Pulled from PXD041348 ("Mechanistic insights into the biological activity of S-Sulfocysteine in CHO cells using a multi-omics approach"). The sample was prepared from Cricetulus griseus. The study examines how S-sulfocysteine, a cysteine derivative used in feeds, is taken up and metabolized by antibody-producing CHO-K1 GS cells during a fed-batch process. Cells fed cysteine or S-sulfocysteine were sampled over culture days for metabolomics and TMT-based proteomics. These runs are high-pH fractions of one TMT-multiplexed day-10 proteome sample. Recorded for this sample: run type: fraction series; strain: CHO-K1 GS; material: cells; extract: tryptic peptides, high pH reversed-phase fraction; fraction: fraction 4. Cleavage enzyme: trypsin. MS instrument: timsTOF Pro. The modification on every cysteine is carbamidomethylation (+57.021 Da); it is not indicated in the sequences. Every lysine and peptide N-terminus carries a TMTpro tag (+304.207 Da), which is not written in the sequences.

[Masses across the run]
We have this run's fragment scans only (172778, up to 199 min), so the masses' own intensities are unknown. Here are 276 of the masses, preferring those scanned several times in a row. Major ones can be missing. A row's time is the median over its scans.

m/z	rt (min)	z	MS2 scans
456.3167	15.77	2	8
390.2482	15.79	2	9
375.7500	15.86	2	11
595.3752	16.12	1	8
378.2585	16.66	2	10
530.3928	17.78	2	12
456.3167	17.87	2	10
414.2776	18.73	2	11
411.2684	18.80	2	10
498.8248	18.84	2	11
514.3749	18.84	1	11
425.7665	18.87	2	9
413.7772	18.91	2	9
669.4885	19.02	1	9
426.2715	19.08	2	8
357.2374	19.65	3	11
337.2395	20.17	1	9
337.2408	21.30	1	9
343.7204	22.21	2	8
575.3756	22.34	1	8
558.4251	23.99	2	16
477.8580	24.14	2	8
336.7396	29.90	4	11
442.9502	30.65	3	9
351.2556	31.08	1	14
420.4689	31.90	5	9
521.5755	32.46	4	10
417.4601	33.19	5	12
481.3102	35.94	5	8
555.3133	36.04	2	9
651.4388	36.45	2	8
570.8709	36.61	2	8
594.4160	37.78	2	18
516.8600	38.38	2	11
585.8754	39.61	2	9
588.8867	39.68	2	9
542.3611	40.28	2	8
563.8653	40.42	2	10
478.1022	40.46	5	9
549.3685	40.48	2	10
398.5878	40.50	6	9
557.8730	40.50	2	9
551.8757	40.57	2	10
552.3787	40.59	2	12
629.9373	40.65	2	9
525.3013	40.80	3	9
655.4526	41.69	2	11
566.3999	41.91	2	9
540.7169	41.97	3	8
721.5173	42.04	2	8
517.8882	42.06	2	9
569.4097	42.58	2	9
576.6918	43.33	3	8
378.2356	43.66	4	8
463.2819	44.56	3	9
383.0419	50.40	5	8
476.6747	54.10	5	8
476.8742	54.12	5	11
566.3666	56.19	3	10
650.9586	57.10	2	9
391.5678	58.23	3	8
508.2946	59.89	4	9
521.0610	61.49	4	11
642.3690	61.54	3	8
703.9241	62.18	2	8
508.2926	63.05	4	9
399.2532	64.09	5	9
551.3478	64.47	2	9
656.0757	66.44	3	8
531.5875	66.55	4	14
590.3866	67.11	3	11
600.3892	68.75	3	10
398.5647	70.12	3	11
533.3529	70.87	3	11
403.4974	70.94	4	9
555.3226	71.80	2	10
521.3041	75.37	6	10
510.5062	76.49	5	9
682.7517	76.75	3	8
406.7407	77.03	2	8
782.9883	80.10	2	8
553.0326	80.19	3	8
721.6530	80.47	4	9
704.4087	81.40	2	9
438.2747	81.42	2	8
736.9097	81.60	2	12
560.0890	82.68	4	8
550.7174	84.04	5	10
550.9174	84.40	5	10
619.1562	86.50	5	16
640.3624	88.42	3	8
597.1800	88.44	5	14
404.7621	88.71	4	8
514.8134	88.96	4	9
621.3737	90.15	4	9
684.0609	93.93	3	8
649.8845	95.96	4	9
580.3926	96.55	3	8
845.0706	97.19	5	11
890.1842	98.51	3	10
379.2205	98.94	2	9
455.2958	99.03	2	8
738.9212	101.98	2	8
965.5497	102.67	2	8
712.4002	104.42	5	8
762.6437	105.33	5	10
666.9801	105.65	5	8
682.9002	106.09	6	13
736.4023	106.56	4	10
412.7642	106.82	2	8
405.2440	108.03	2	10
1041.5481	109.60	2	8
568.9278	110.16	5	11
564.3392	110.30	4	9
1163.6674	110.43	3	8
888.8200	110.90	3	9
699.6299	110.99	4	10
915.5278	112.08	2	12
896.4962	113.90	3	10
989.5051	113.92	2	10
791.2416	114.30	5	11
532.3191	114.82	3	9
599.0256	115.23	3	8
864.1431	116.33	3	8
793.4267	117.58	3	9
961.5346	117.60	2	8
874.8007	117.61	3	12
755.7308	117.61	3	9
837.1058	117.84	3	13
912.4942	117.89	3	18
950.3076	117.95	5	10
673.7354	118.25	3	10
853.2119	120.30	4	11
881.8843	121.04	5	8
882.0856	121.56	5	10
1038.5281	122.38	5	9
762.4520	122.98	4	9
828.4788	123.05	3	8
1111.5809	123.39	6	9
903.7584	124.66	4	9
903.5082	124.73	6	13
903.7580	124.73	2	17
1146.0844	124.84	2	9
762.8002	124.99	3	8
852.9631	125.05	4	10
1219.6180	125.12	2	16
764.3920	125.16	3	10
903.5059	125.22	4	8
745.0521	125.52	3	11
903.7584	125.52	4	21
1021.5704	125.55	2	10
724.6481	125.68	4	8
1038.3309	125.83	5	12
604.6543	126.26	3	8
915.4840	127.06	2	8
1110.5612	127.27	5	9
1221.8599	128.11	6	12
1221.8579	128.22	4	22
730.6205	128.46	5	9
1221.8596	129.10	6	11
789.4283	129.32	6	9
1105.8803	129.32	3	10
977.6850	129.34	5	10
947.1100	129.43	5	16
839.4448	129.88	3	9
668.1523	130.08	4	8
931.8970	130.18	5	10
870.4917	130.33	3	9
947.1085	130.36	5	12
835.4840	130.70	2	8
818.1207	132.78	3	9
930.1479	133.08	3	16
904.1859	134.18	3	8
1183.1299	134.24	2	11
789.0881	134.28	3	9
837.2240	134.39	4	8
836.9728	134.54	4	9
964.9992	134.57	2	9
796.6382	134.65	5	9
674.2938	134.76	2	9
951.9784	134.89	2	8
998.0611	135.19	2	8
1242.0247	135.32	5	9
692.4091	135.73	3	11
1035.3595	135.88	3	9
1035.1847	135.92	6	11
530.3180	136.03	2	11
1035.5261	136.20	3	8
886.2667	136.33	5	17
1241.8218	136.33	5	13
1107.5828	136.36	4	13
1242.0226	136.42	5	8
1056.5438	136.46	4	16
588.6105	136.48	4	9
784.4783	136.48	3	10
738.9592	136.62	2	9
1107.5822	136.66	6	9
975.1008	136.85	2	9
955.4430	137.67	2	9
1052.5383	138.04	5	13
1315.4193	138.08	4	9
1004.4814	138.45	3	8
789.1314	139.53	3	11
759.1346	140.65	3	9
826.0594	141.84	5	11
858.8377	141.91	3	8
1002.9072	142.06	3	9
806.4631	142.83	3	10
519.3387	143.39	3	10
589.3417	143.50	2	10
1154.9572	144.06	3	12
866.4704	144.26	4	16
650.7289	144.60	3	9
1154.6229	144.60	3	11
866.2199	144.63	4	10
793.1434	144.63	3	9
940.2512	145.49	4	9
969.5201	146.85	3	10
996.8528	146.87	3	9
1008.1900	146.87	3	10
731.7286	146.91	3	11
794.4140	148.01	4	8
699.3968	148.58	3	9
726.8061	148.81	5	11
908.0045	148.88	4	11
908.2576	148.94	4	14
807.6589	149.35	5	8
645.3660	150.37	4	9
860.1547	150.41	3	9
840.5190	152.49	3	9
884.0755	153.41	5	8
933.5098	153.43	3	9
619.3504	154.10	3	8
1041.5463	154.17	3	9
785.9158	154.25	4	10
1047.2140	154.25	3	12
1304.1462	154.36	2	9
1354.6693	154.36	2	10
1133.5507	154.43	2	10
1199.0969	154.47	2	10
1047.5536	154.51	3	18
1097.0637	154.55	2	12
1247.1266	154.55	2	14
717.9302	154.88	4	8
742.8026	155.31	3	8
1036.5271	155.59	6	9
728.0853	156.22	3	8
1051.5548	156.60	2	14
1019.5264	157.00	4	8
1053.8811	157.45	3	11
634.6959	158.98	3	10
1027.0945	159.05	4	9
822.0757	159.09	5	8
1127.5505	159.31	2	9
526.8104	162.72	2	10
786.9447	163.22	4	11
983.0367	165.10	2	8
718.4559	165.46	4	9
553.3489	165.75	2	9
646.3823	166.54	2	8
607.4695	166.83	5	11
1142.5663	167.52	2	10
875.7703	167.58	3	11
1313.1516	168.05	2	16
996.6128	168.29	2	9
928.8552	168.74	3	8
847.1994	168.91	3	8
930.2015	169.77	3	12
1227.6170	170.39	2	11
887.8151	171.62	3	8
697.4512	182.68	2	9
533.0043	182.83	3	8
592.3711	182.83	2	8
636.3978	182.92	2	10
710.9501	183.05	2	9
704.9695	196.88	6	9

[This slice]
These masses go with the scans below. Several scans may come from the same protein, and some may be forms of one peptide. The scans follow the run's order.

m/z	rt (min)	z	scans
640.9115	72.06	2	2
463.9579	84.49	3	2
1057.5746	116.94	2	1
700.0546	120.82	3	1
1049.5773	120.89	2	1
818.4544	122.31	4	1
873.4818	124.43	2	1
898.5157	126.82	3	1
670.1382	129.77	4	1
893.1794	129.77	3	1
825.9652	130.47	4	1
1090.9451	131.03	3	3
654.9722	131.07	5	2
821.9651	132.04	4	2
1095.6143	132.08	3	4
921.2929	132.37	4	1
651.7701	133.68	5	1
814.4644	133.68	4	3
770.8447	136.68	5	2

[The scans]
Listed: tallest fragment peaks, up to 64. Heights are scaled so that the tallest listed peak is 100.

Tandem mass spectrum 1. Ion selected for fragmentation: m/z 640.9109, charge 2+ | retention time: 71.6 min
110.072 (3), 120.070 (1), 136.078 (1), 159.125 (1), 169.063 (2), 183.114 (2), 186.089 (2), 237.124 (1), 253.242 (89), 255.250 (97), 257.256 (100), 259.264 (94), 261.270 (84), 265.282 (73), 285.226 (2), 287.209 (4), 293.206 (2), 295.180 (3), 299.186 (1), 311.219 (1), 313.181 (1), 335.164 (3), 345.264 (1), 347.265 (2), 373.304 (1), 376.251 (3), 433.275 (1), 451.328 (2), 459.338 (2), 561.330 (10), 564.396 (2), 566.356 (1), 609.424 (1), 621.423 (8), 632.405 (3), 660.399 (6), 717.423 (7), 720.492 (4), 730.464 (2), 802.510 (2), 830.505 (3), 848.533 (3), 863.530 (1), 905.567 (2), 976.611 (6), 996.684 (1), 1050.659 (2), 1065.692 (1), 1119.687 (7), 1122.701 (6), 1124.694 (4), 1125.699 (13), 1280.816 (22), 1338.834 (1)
Ranking:
1. AGQVGLK 90%
Assignments: [(564.396, "y2+"), (621.423, "y3+"), (720.492, "y4+"), (905.567, "y6+"), (376.251, "b1+"), (433.275, "b2+"), (561.330, "b3+"), (660.399, "b4+"), (717.423, "b5+"), (830.505, "b6+"), (802.510, "a6+"), (632.405, "prec-NH3++"), (1280.816, "prec+")]

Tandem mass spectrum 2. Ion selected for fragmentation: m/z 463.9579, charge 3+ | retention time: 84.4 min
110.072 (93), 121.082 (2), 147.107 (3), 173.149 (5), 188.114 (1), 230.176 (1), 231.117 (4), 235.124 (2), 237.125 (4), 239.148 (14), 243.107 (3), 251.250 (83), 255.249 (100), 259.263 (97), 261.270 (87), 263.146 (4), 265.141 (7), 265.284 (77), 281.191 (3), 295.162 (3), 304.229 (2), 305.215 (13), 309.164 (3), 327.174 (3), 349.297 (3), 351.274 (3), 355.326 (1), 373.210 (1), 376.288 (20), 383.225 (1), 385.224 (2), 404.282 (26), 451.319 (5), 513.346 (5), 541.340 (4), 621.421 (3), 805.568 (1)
Ranking:
1. VHMPGLK 95%
Assignments: [(451.319, "y1+"), (621.421, "y3+"), (404.282, "b1+"), (541.340, "b2+"), (385.224, "b4++"), (376.288, "a1+"), (513.346, "a2+"), (110.072, "immonium H"), (305.215, "cleaved tag")]

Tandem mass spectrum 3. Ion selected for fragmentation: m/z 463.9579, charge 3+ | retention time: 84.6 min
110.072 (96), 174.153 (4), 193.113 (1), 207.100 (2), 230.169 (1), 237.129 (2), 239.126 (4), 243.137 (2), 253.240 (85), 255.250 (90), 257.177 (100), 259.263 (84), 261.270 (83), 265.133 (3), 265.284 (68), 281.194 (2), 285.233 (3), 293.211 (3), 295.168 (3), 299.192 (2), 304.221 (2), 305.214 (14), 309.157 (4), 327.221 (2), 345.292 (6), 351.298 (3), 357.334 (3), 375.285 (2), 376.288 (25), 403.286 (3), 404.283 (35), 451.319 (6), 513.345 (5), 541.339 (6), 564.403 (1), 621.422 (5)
Same precursor as scan 2 and at about the same time. Shared peaks include that scan's b1+, b2+, y1+ and y3+.
Ranking:
1. VHMPGLK 98%
Assignments: [(451.319, "y1+"), (564.403, "y2+"), (621.422, "y3+"), (404.283, "b1+"), (541.339, "b2+"), (376.288, "a1+"), (513.345, "a2+"), (110.072, "immonium H"), (305.214, "cleaved tag")]

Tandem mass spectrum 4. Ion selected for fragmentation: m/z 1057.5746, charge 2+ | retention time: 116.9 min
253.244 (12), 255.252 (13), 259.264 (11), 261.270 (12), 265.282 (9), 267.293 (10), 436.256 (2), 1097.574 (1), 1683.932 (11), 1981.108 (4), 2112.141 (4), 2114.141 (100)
Ranking:
1. MPSFGVSSPGKPTVD 85%
Assignments: [(436.256, "b1+"), (1097.574, "b8+"), (1683.932, "b11+"), (1981.108, "b14+"), (2114.141, "prec+")]

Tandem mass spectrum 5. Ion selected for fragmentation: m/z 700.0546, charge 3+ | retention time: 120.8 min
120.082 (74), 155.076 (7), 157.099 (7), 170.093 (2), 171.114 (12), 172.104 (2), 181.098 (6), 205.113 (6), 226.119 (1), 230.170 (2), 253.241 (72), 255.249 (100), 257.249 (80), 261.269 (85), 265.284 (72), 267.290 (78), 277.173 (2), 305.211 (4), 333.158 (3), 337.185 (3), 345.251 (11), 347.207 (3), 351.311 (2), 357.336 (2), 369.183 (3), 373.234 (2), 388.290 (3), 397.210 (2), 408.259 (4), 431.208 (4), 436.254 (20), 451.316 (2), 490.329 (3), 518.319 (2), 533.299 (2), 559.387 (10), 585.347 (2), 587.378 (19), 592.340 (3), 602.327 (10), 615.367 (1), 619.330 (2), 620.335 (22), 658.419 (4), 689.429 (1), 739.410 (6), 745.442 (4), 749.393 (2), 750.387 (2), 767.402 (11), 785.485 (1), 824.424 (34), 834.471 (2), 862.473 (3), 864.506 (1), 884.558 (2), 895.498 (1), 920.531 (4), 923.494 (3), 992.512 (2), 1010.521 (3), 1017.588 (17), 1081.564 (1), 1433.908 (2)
Ranking:
1. MPSFGVSAPGKPTVD 99%
Assignments: [(431.208, "y4+"), (920.531, "y6+"), (1017.588, "y7+"), (436.254, "b1+"), (533.299, "b2+"), (620.335, "b3+"), (767.402, "b4+"), (824.424, "b5+"), (923.494, "b6+"), (1010.521, "b7+"), (1081.564, "b8+"), (834.471, "b11++"), (602.327, "b3-H2O+"), (749.393, "b4-H2O+"), (992.512, "b7-H2O+"), (408.259, "a1+"), (592.340, "a3+"), (739.410, "a4+"), (895.498, "a6+"), (226.119, "internal APG"), (587.378, "internal PGK"), (658.419, "internal APGK"), (120.082, "immonium F"), (305.211, "cleaved tag")]

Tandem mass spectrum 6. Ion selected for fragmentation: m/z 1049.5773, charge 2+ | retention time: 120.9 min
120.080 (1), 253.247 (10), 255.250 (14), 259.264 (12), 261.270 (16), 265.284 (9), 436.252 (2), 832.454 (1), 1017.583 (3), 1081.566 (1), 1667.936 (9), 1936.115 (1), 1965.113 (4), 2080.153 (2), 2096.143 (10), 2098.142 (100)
Same neutral mass as scan 5, at another charge and at about the same time. Recurring here: scan 5's b1+, b8+ and y7+.
Ranking:
1. MPSFGVSAPGKPTVD 90%
Assignments: [(1017.583, "y7+"), (436.252, "b1+"), (1081.566, "b8+"), (1667.936, "b11+"), (1965.113, "b14+"), (2098.142, "prec+"), (120.080, "immonium F")]

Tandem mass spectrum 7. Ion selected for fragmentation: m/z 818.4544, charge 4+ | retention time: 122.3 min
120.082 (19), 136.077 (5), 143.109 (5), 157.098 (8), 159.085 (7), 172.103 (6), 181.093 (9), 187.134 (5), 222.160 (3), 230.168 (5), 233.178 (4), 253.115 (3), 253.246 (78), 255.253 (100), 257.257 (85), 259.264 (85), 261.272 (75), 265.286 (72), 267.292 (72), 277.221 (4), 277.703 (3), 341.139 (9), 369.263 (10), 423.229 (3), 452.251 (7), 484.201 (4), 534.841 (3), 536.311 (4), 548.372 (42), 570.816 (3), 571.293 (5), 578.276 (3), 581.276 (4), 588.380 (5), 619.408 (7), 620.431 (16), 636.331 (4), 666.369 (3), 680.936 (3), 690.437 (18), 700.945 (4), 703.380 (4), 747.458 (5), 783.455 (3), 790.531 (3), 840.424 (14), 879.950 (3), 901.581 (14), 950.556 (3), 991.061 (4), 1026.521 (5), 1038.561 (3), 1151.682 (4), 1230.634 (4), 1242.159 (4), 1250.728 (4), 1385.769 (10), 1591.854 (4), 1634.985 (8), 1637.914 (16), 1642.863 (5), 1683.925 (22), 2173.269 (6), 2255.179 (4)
Ranking:
1. M[+15.9949]PSFGVSAPGKPTVDASLDVAAPK 90%
Assignments: [(548.372, "y2+"), (619.408, "y3+"), (690.437, "y4+"), (452.251, "b1+"), (636.331, "b3+"), (840.424, "b5+"), (1026.521, "b7+"), (1683.925, "b11+"), (991.061, "b14++"), (120.082, "immonium F")]

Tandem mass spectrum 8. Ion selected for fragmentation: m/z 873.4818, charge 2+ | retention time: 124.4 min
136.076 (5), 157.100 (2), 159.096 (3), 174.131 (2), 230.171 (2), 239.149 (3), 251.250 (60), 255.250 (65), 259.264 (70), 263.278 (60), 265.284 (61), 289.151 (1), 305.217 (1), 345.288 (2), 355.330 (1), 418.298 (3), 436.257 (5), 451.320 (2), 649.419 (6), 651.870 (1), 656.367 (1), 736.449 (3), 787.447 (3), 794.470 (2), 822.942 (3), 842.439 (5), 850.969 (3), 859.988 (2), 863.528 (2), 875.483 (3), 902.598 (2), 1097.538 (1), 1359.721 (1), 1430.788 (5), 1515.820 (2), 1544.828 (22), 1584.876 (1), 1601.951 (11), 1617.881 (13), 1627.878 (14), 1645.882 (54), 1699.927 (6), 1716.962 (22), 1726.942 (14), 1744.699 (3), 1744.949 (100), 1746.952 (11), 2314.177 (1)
Ranking:
1. MPSFGWSPTK 90%
Assignments: [(451.320, "y1+"), (649.419, "y3+"), (736.449, "y4+"), (436.257, "b1+"), (1097.538, "b7+")]

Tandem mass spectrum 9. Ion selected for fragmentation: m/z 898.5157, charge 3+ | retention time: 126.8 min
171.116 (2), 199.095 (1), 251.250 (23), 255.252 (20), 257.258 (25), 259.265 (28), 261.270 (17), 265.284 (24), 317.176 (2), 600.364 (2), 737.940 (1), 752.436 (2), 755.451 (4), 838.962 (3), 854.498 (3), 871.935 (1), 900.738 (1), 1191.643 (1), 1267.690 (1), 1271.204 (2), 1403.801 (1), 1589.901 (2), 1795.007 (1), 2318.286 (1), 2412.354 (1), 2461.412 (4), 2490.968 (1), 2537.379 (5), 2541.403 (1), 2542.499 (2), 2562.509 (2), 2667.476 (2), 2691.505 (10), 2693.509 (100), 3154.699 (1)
Ranking:
1. FKMPSFGVSSPGKPTVD 85%
Assignments: [(1191.643, "y9+"), (600.364, "b5++"), (1403.801, "b7+"), (1589.901, "b9+"), (838.962, "b10++"), (2461.412, "b15+"), (2542.499, "b16-H2O+"), (2693.509, "prec+")]

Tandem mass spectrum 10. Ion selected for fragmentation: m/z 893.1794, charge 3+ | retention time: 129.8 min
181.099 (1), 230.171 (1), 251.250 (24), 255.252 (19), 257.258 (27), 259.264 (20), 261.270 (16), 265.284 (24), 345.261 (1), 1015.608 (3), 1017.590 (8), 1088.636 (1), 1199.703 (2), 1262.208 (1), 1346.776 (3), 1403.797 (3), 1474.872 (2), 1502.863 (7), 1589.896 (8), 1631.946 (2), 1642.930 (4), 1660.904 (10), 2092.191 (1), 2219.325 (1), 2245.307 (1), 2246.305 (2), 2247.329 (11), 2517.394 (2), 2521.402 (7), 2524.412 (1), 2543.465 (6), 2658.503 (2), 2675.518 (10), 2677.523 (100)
Against scan 5, this peptide measures about 579.37 Da heavier. Shared peaks include that scan's y7+. Shifted by that mass: that scan's b1+ to 1015.608 (b3+ here), b3+ to 1199.703 (b5+ here), b4+ to 1346.776 (b6+ here), b5+ to 1403.797 (b7+ here), b6+ to 1502.863 (b8+ here).
Ranking:
1. FKMPSFGVSAPGKPTVD 90%
Assignments: [(1017.590, "y7+"), (1088.636, "y8+"), (1015.608, "b3+"), (1199.703, "b5+"), (1346.776, "b6+"), (1403.797, "b7+"), (1502.863, "b8+"), (1589.896, "b9+"), (2247.329, "b13+"), (1642.930, "b10-H2O+"), (1474.872, "a8+"), (2219.325, "a13+"), (2677.523, "prec+")]

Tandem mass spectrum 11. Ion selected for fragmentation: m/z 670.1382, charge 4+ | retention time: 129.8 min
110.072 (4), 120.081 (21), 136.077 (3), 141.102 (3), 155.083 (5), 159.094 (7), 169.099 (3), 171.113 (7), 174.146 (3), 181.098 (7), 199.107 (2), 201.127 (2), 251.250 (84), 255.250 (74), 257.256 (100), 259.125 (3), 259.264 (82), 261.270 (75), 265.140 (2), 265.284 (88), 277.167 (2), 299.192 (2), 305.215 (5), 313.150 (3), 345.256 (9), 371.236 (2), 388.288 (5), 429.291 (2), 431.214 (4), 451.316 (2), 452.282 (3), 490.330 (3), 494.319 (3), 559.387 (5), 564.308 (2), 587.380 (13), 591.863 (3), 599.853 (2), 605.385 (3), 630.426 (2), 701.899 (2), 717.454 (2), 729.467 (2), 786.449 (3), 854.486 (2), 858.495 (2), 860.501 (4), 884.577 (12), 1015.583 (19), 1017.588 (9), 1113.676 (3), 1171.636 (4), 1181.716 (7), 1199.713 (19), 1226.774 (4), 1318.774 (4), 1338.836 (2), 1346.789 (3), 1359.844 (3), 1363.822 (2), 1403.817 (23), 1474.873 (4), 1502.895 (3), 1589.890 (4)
Same neutral mass as scan 10, at another charge and at about the same time. Shared peaks include that scan's b5+, b6+, b7+, b8+, b9+ and y7+.
Ranking:
1. FKMPSFGVSAPGKPTVD 80%
Assignments: [(431.214, "y4+"), (1017.588, "y7+"), (452.282, "b1+"), (884.577, "b2+"), (1199.713, "b5+"), (1346.789, "b6+"), (1403.817, "b7+"), (1502.895, "b8+"), (1589.890, "b9+"), (1181.716, "b5-H2O+"), (786.449, "b9-H2O++"), (1474.873, "a8+"), (120.081, "immonium F"), (305.215, "cleaved tag")]

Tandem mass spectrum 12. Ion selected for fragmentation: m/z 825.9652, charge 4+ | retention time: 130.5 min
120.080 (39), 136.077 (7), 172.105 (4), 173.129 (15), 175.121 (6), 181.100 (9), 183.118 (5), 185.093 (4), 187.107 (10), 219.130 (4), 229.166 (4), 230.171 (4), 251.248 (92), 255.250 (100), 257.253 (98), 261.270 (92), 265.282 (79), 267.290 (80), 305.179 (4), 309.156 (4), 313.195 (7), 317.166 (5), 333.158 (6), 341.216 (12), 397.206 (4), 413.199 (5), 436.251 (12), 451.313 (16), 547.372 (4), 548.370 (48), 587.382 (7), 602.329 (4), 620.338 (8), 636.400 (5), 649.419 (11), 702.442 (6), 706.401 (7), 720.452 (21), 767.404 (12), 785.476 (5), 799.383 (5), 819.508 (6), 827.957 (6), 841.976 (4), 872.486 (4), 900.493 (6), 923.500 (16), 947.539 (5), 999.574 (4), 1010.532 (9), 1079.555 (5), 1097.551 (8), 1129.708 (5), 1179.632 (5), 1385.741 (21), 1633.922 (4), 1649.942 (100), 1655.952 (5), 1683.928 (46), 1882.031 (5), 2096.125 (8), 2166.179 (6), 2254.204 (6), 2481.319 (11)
Against scan 5, this peptide measures about 1202.69 Da heavier. Shared peaks include that scan's b1+, b3+, b4+, b6+ and b7+.
Ranking:
1. MPSFGVSAP[+15.9949]GKPTVDASLEVASPK 90%
Assignments: [(451.313, "y1+"), (548.370, "y2+"), (436.251, "b1+"), (620.338, "b3+"), (767.404, "b4+"), (923.500, "b6+"), (1010.532, "b7+"), (1683.928, "b11+"), (1882.031, "b13+"), (2096.125, "b15+"), (2254.204, "b17+"), (602.329, "b3-H2O+"), (120.080, "immonium F")]

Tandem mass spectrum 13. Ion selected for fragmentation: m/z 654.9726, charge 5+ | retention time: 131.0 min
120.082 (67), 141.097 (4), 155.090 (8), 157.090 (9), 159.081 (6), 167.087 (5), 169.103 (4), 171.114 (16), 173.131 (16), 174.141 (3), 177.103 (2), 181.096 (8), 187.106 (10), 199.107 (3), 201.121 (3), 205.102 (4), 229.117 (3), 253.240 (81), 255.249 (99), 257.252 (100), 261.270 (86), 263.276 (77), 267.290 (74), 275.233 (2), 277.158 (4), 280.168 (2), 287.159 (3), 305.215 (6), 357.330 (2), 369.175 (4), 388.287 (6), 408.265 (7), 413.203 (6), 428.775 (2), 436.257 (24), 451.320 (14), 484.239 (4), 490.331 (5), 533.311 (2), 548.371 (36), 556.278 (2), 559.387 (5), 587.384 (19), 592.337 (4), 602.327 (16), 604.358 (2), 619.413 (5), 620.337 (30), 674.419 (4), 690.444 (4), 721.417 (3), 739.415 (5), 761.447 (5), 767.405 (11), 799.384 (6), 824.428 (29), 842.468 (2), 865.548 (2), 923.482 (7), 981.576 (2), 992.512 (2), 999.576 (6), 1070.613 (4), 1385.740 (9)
Ranking:
1. MPSFGVSSPGKPTVDASLDVAAPK 90%
Assignments: [(451.320, "y1+"), (548.371, "y2+"), (619.413, "y3+"), (690.444, "y4+"), (436.257, "b1+"), (533.311, "b2+"), (620.337, "b3+"), (767.405, "b4+"), (824.428, "b5+"), (923.482, "b6+"), (842.468, "b11++"), (602.327, "b3-H2O+"), (992.512, "b7-H2O+"), (408.265, "a1+"), (592.337, "a3+"), (739.415, "a4+"), (413.203, "internal PTVD"), (484.239, "internal PTVDA"), (587.384, "internal PGK"), (120.082, "immonium F"), (305.215, "cleaved tag")]

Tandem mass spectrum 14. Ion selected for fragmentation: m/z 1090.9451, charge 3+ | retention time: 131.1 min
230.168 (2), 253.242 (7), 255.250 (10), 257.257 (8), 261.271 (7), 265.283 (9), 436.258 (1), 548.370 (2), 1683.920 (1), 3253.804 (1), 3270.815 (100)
Ranking:
1. MPSFGVSSPGKPTVDASLDVAAPK 60%
Assignments: [(548.370, "y2+"), (436.258, "b1+"), (1683.920, "b11+"), (3270.815, "prec+")]

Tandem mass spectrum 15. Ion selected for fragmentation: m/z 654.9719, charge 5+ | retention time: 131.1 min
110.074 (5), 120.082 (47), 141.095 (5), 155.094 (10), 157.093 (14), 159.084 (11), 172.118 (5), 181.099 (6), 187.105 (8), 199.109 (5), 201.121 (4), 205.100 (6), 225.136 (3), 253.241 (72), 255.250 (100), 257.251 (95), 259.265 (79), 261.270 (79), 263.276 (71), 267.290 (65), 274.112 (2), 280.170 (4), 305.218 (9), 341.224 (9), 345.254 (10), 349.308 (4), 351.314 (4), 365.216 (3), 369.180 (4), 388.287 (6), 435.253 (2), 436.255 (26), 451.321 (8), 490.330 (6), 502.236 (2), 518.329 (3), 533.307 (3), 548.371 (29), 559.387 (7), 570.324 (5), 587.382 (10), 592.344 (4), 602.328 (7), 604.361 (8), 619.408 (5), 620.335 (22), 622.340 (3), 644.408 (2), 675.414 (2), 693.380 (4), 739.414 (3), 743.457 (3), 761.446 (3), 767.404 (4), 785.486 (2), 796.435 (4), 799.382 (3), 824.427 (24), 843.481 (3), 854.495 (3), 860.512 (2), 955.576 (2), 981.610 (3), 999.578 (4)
The same precursor as scan 13 and at about the same time. Shared peaks include that scan's b1+, b2+, b3+, b4+, b5+, y1+, y2+ and y3+.
Ranking:
1. MPSFGVSSPGKPTVDASLDVAAPK 90%
Assignments: [(451.321, "y1+"), (548.371, "y2+"), (619.408, "y3+"), (436.255, "b1+"), (533.307, "b2+"), (620.335, "b3+"), (767.404, "b4+"), (824.427, "b5+"), (602.328, "b3-H2O+"), (592.344, "a3+"), (739.414, "a4+"), (796.435, "a5+"), (120.082, "immonium F")]

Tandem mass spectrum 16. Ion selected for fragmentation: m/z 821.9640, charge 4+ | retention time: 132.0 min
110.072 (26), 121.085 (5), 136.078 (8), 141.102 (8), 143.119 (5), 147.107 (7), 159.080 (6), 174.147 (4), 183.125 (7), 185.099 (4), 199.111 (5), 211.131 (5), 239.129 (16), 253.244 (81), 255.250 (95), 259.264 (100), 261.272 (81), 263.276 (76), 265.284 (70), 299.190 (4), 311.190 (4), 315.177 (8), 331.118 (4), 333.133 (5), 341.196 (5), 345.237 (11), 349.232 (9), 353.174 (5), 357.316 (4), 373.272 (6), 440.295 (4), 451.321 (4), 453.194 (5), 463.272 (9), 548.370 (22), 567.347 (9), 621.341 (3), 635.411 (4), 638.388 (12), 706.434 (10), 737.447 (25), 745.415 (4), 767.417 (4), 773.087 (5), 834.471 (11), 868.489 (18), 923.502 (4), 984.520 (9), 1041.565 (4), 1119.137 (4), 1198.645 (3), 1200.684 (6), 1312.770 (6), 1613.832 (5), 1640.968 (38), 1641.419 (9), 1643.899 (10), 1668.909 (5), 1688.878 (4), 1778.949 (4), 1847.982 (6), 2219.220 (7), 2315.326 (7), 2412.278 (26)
Relative to scan 12, this peptide measures about 16.00 Da lighter. The peaks in common include scan 12's b4+, b6+, y1+ and y2+.
Ranking:
1. MPSFGVSAPGKPTVDASLEVASPK 90%
Assignments: [(451.321, "y1+"), (548.370, "y2+"), (635.411, "y3+"), (706.434, "y4+"), (767.417, "b4+"), (923.502, "b6+"), (834.471, "b11++")]

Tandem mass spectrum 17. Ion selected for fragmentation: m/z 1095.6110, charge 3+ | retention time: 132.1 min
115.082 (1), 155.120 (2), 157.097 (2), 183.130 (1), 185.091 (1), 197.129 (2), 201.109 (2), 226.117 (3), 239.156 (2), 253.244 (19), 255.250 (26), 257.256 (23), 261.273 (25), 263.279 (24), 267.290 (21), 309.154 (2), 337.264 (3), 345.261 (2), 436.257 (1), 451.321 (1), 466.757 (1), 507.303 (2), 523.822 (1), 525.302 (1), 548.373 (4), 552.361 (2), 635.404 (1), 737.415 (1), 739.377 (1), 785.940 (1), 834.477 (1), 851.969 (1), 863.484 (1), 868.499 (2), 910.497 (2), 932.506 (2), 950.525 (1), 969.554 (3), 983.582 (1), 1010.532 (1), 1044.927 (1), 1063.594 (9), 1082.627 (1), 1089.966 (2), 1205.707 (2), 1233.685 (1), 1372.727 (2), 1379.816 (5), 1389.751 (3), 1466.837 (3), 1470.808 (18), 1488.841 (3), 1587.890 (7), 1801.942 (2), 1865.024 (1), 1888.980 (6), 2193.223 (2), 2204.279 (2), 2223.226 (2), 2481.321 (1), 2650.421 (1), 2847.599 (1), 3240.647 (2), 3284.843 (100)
Same neutral mass as scan 16, in a different charge state and at about the same time. The peaks in common include scan 16's b11++, y1+, y2+ and y3+.
Ranking:
1. MPSFGVSAPGKPTVDASLEVASPK 90%
Assignments: [(451.321, "y1+"), (548.373, "y2+"), (635.404, "y3+"), (1205.707, "y9+"), (2204.279, "y16+"), (436.257, "b1+"), (1010.532, "b7+"), (834.477, "b11++"), (2650.421, "b21+"), (3284.843, "prec+")]

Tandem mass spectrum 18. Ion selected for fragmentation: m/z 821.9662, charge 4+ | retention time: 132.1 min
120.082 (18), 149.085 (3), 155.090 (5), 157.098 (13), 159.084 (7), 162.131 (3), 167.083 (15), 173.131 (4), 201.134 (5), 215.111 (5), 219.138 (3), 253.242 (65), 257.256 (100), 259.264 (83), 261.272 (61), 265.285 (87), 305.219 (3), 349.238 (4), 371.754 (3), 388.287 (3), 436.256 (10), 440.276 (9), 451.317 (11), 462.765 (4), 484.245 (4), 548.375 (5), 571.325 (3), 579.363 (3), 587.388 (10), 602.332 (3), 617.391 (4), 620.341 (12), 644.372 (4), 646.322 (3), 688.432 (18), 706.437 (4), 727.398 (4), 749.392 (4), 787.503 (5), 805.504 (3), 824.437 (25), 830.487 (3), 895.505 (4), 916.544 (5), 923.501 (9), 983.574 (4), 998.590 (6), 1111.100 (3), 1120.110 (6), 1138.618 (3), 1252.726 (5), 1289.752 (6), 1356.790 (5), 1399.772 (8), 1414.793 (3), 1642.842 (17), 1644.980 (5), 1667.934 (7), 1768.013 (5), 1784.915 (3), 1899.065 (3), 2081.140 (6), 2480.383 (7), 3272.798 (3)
The same precursor as scan 16 and at about the same time. Recurring here: scan 16's b6+, y1+, y2+ and y4+.
Ranking:
1. MPSFGVSAPGKPTVDASLEVASPK 90%
Assignments: [(451.317, "y1+"), (548.375, "y2+"), (706.437, "y4+"), (805.504, "y5+"), (436.256, "b1+"), (620.341, "b3+"), (824.437, "b5+"), (923.501, "b6+"), (1667.934, "b11+"), (2480.383, "b19+"), (617.391, "y3-H2O+"), (688.432, "y4-H2O+"), (787.503, "y5-H2O+"), (916.544, "y6-H2O+"), (602.332, "b3-H2O+"), (749.392, "b4-H2O+"), (1111.100, "b17-NH3++"), (895.505, "a6+"), (484.245, "internal PTVDA"), (587.388, "internal PGK"), (120.082, "immonium F")]

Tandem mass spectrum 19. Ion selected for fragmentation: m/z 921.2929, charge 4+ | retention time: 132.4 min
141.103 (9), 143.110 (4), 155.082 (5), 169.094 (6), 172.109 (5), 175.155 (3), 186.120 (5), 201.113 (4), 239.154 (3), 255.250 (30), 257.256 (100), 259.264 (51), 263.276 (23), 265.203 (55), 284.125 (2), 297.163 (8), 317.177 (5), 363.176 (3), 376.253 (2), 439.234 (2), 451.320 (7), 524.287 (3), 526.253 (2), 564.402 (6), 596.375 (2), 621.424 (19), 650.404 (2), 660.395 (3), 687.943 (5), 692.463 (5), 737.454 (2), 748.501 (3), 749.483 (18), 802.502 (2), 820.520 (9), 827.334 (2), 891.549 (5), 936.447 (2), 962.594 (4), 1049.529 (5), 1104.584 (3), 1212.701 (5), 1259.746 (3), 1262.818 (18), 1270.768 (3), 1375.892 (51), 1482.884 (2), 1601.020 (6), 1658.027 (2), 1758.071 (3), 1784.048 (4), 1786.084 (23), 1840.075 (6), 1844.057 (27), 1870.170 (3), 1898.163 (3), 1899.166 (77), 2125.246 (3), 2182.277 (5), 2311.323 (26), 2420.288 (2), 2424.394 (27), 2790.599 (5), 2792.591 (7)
Against scan 1, this peptide measures about 2401.34 Da heavier. Recurring here: that scan's b1+, b4+, y2+ and y3+.
Ranking:
1. AGQVGLKLPQGQLPEGELPAQAAAGAGIK 99%
Assignments: [(451.320, "y1+"), (564.402, "y2+"), (621.424, "y3+"), (692.463, "y4+"), (749.483, "y5+"), (820.520, "y6+"), (891.549, "y7+"), (962.594, "y8+"), (376.253, "b1+"), (660.395, "b4+"), (1262.818, "b7+"), (1375.892, "b8+"), (1601.020, "b10+"), (1658.027, "b11+"), (1786.084, "b12+"), (1899.166, "b13+"), (2125.246, "b15+"), (2182.277, "b16+"), (2311.323, "b17+"), (2424.394, "b18+"), (1212.701, "b18++"), (284.125, "internal PEG"), (526.253, "internal PEGEL")]

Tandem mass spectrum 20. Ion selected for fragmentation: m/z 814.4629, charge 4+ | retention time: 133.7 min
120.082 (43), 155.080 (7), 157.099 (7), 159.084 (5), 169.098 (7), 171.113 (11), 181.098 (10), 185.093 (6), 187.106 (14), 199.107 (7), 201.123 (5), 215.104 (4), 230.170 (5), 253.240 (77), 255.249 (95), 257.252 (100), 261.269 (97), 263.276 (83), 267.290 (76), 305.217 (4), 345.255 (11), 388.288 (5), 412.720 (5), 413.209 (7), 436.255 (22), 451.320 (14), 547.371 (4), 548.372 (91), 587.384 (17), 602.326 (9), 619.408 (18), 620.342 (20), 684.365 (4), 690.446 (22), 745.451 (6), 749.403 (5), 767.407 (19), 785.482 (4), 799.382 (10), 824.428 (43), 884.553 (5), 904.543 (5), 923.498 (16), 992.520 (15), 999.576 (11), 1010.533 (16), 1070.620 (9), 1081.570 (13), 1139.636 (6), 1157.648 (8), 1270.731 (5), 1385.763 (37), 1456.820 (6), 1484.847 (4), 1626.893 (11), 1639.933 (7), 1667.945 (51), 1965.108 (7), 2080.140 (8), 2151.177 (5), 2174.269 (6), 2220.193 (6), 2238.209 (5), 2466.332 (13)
Against scan 7, the neutral mass is about 15.97 Da lighter. The peaks in common include that scan's y2+, y3+ and y4+. Moved by the same mass: that scan's b7+ to 1010.533, b11+ to 1667.945.
Ranking:
1. MPSFGVSAPGKPTVDASLDVAAPK 99%
Assignments: [(451.320, "y1+"), (548.372, "y2+"), (619.408, "y3+"), (690.446, "y4+"), (904.543, "y6+"), (2174.269, "y16+"), (436.255, "b1+"), (620.342, "b3+"), (767.407, "b4+"), (824.428, "b5+"), (923.498, "b6+"), (1010.533, "b7+"), (1081.570, "b8+"), (1667.945, "b11+"), (1965.108, "b14+"), (2080.140, "b15+"), (2151.177, "b16+"), (2238.209, "b17+"), (2466.332, "b19+"), (602.326, "b3-H2O+"), (749.403, "b4-H2O+"), (992.520, "b7-H2O+"), (2220.193, "b17-H2O+"), (587.384, "internal PGK"), (785.482, "internal PGKPT"), (884.553, "internal PGKPTV"), (120.082, "immonium F"), (305.217, "cleaved tag")]

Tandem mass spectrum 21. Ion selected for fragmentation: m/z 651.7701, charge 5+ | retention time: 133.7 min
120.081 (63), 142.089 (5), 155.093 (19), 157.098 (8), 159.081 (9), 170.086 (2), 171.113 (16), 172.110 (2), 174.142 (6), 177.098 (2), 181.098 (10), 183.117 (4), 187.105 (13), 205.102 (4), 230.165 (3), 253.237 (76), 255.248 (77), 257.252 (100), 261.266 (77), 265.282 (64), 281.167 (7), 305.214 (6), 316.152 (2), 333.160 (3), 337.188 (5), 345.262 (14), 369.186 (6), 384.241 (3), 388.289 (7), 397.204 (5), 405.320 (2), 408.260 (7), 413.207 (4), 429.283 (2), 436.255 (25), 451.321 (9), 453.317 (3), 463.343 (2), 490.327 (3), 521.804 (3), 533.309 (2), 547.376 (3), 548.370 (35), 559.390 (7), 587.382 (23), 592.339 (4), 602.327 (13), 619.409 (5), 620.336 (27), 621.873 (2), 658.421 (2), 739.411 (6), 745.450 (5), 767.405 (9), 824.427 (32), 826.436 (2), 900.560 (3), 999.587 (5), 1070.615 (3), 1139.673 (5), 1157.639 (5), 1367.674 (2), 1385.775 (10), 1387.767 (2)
The same neutral mass as scan 20, at another charge and at about the same time. The peaks in common include that scan's b1+, b3+, b4+, b5+, y1+, y2+ and y3+.
Ranking:
1. MPSFGVSAPGKPTVDASLDVAAPK 90%
Assignments: [(451.321, "y1+"), (548.370, "y2+"), (619.409, "y3+"), (436.255, "b1+"), (533.309, "b2+"), (620.336, "b3+"), (767.405, "b4+"), (824.427, "b5+"), (602.327, "b3-H2O+"), (408.260, "a1+"), (592.339, "a3+"), (739.411, "a4+"), (316.152, "internal TVD"), (587.382, "internal PGK"), (658.421, "internal APGK"), (120.081, "immonium F"), (305.214, "cleaved tag")]

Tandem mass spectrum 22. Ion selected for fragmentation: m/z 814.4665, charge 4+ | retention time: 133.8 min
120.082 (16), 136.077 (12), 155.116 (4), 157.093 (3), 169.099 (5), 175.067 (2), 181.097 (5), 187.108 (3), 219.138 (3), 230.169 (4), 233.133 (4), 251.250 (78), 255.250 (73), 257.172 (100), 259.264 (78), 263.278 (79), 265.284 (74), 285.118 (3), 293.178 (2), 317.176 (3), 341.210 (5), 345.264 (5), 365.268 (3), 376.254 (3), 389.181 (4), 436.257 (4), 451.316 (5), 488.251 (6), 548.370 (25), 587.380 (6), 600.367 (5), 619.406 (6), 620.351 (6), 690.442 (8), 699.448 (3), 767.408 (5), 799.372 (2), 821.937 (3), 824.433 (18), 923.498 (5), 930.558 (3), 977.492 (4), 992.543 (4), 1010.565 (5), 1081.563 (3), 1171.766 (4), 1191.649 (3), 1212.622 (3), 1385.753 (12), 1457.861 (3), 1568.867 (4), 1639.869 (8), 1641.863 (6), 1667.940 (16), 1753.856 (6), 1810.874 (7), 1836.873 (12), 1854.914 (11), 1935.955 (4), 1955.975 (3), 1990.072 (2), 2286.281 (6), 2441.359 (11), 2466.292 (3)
Same precursor as scan 20 and at about the same time. Recurring here: scan 20's b6+, b8+, b11+, b19+, y1+, y2+, y3+ and y4+.
Ranking:
1. MPSFGVSAPGKPTVDASLDVAAPK 90%
Assignments: [(451.316, "y1+"), (548.370, "y2+"), (619.406, "y3+"), (690.442, "y4+"), (436.257, "b1+"), (620.351, "b3+"), (767.408, "b4+"), (824.433, "b5+"), (923.498, "b6+"), (1081.563, "b8+"), (1667.940, "b11+"), (2466.292, "b19+"), (120.082, "immonium F")]

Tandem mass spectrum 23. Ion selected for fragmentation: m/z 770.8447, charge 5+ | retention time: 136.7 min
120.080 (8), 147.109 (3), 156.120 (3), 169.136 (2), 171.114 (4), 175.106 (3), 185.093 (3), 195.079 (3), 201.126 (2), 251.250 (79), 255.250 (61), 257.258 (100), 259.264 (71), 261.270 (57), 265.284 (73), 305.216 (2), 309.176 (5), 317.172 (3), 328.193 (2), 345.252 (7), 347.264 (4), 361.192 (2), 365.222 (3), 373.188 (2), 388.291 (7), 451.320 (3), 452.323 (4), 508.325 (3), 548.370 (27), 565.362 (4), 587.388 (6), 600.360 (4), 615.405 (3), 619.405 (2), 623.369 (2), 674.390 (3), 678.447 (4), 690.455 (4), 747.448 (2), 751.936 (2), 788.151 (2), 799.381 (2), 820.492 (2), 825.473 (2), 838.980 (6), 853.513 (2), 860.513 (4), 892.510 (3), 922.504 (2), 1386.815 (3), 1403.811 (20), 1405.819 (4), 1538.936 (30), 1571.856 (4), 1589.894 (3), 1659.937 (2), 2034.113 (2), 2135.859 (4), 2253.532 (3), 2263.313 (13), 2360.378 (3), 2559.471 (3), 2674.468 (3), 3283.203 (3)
Compared with scan 13, the neutral mass is about 579.36 Da heavier. The peaks in common include that scan's y1+, y2+, y3+ and y4+. Shifted by that mass: scan 13's b5+ to 1403.811 (b7+ here).
Ranking:
1. FKMPSFGVSSPGKPTVDASLDVAAPK 99%
Assignments: [(451.320, "y1+"), (548.370, "y2+"), (619.405, "y3+"), (690.455, "y4+"), (508.325, "b3++"), (600.360, "b5++"), (1403.811, "b7+"), (751.936, "b8++"), (1589.894, "b9+"), (838.980, "b10++"), (2263.313, "b13+"), (2360.378, "b14+"), (892.510, "b17+++"), (1659.937, "b10-NH3+"), (1571.856, "b22-H2O++"), (120.080, "immonium F"), (305.216, "cleaved tag")]

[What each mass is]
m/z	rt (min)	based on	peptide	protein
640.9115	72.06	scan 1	AGQVGLK	Ahnak2
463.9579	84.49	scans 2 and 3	VHMPGLK	Ahnak2
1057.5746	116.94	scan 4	MPSFGVSSPGKPTVD	Ahnak2
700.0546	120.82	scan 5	MPSFGVSAPGKPTVD	Ahnak2
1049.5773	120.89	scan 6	MPSFGVSAPGKPTVD	Ahnak2
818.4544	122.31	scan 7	M[+15.9949]PSFGVSAPGKPTVDASLDVAAPK	Ahnak2
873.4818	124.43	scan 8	MPSFGWSPTK	Ahnak2
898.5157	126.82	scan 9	FKMPSFGVSSPGKPTVD	Ahnak2
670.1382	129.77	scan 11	FKMPSFGVSAPGKPTVD (uncertain)	Ahnak2, if the peptide is right
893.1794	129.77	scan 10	FKMPSFGVSAPGKPTVD	Ahnak2
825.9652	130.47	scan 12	MPSFGVSAP[+15.9949]GKPTVDASLEVASPK	Ahnak2
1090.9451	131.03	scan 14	MPSFGVSSPGKPTVDASLDVAAPK (uncertain)	Ahnak2, if the peptide is right
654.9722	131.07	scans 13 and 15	MPSFGVSSPGKPTVDASLDVAAPK	Ahnak2
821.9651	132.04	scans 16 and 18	MPSFGVSAPGKPTVDASLEVASPK	Ahnak2
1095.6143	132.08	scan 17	MPSFGVSAPGKPTVDASLEVASPK	Ahnak2
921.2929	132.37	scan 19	AGQVGLKLPQGQLPEGELPAQAAAGAGIK	Ahnak2
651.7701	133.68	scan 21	MPSFGVSAPGKPTVDASLDVAAPK	Ahnak2
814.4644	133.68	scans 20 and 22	MPSFGVSAPGKPTVDASLDVAAPK	Ahnak2
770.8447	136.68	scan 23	FKMPSFGVSSPGKPTVDASLDVAAPK	Ahnak2

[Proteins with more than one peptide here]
- Scans 1, 2, 3, 4, 5, 6, 7, 8, 9, 10, 12, 13, 15, 16, 17, 18, 19, 20, 21, 22 and 23: 12 peptides of Protein AHNAK2 isoform X2 (Ahnak2, A0A9J7FZR3). These scans cover residues 548-557, 799-815, 856-884, 969-994, 1060-1066, 1141-1164 and 2811-2836 of its 6223 residues. Scans 11 and 14 may belong here too.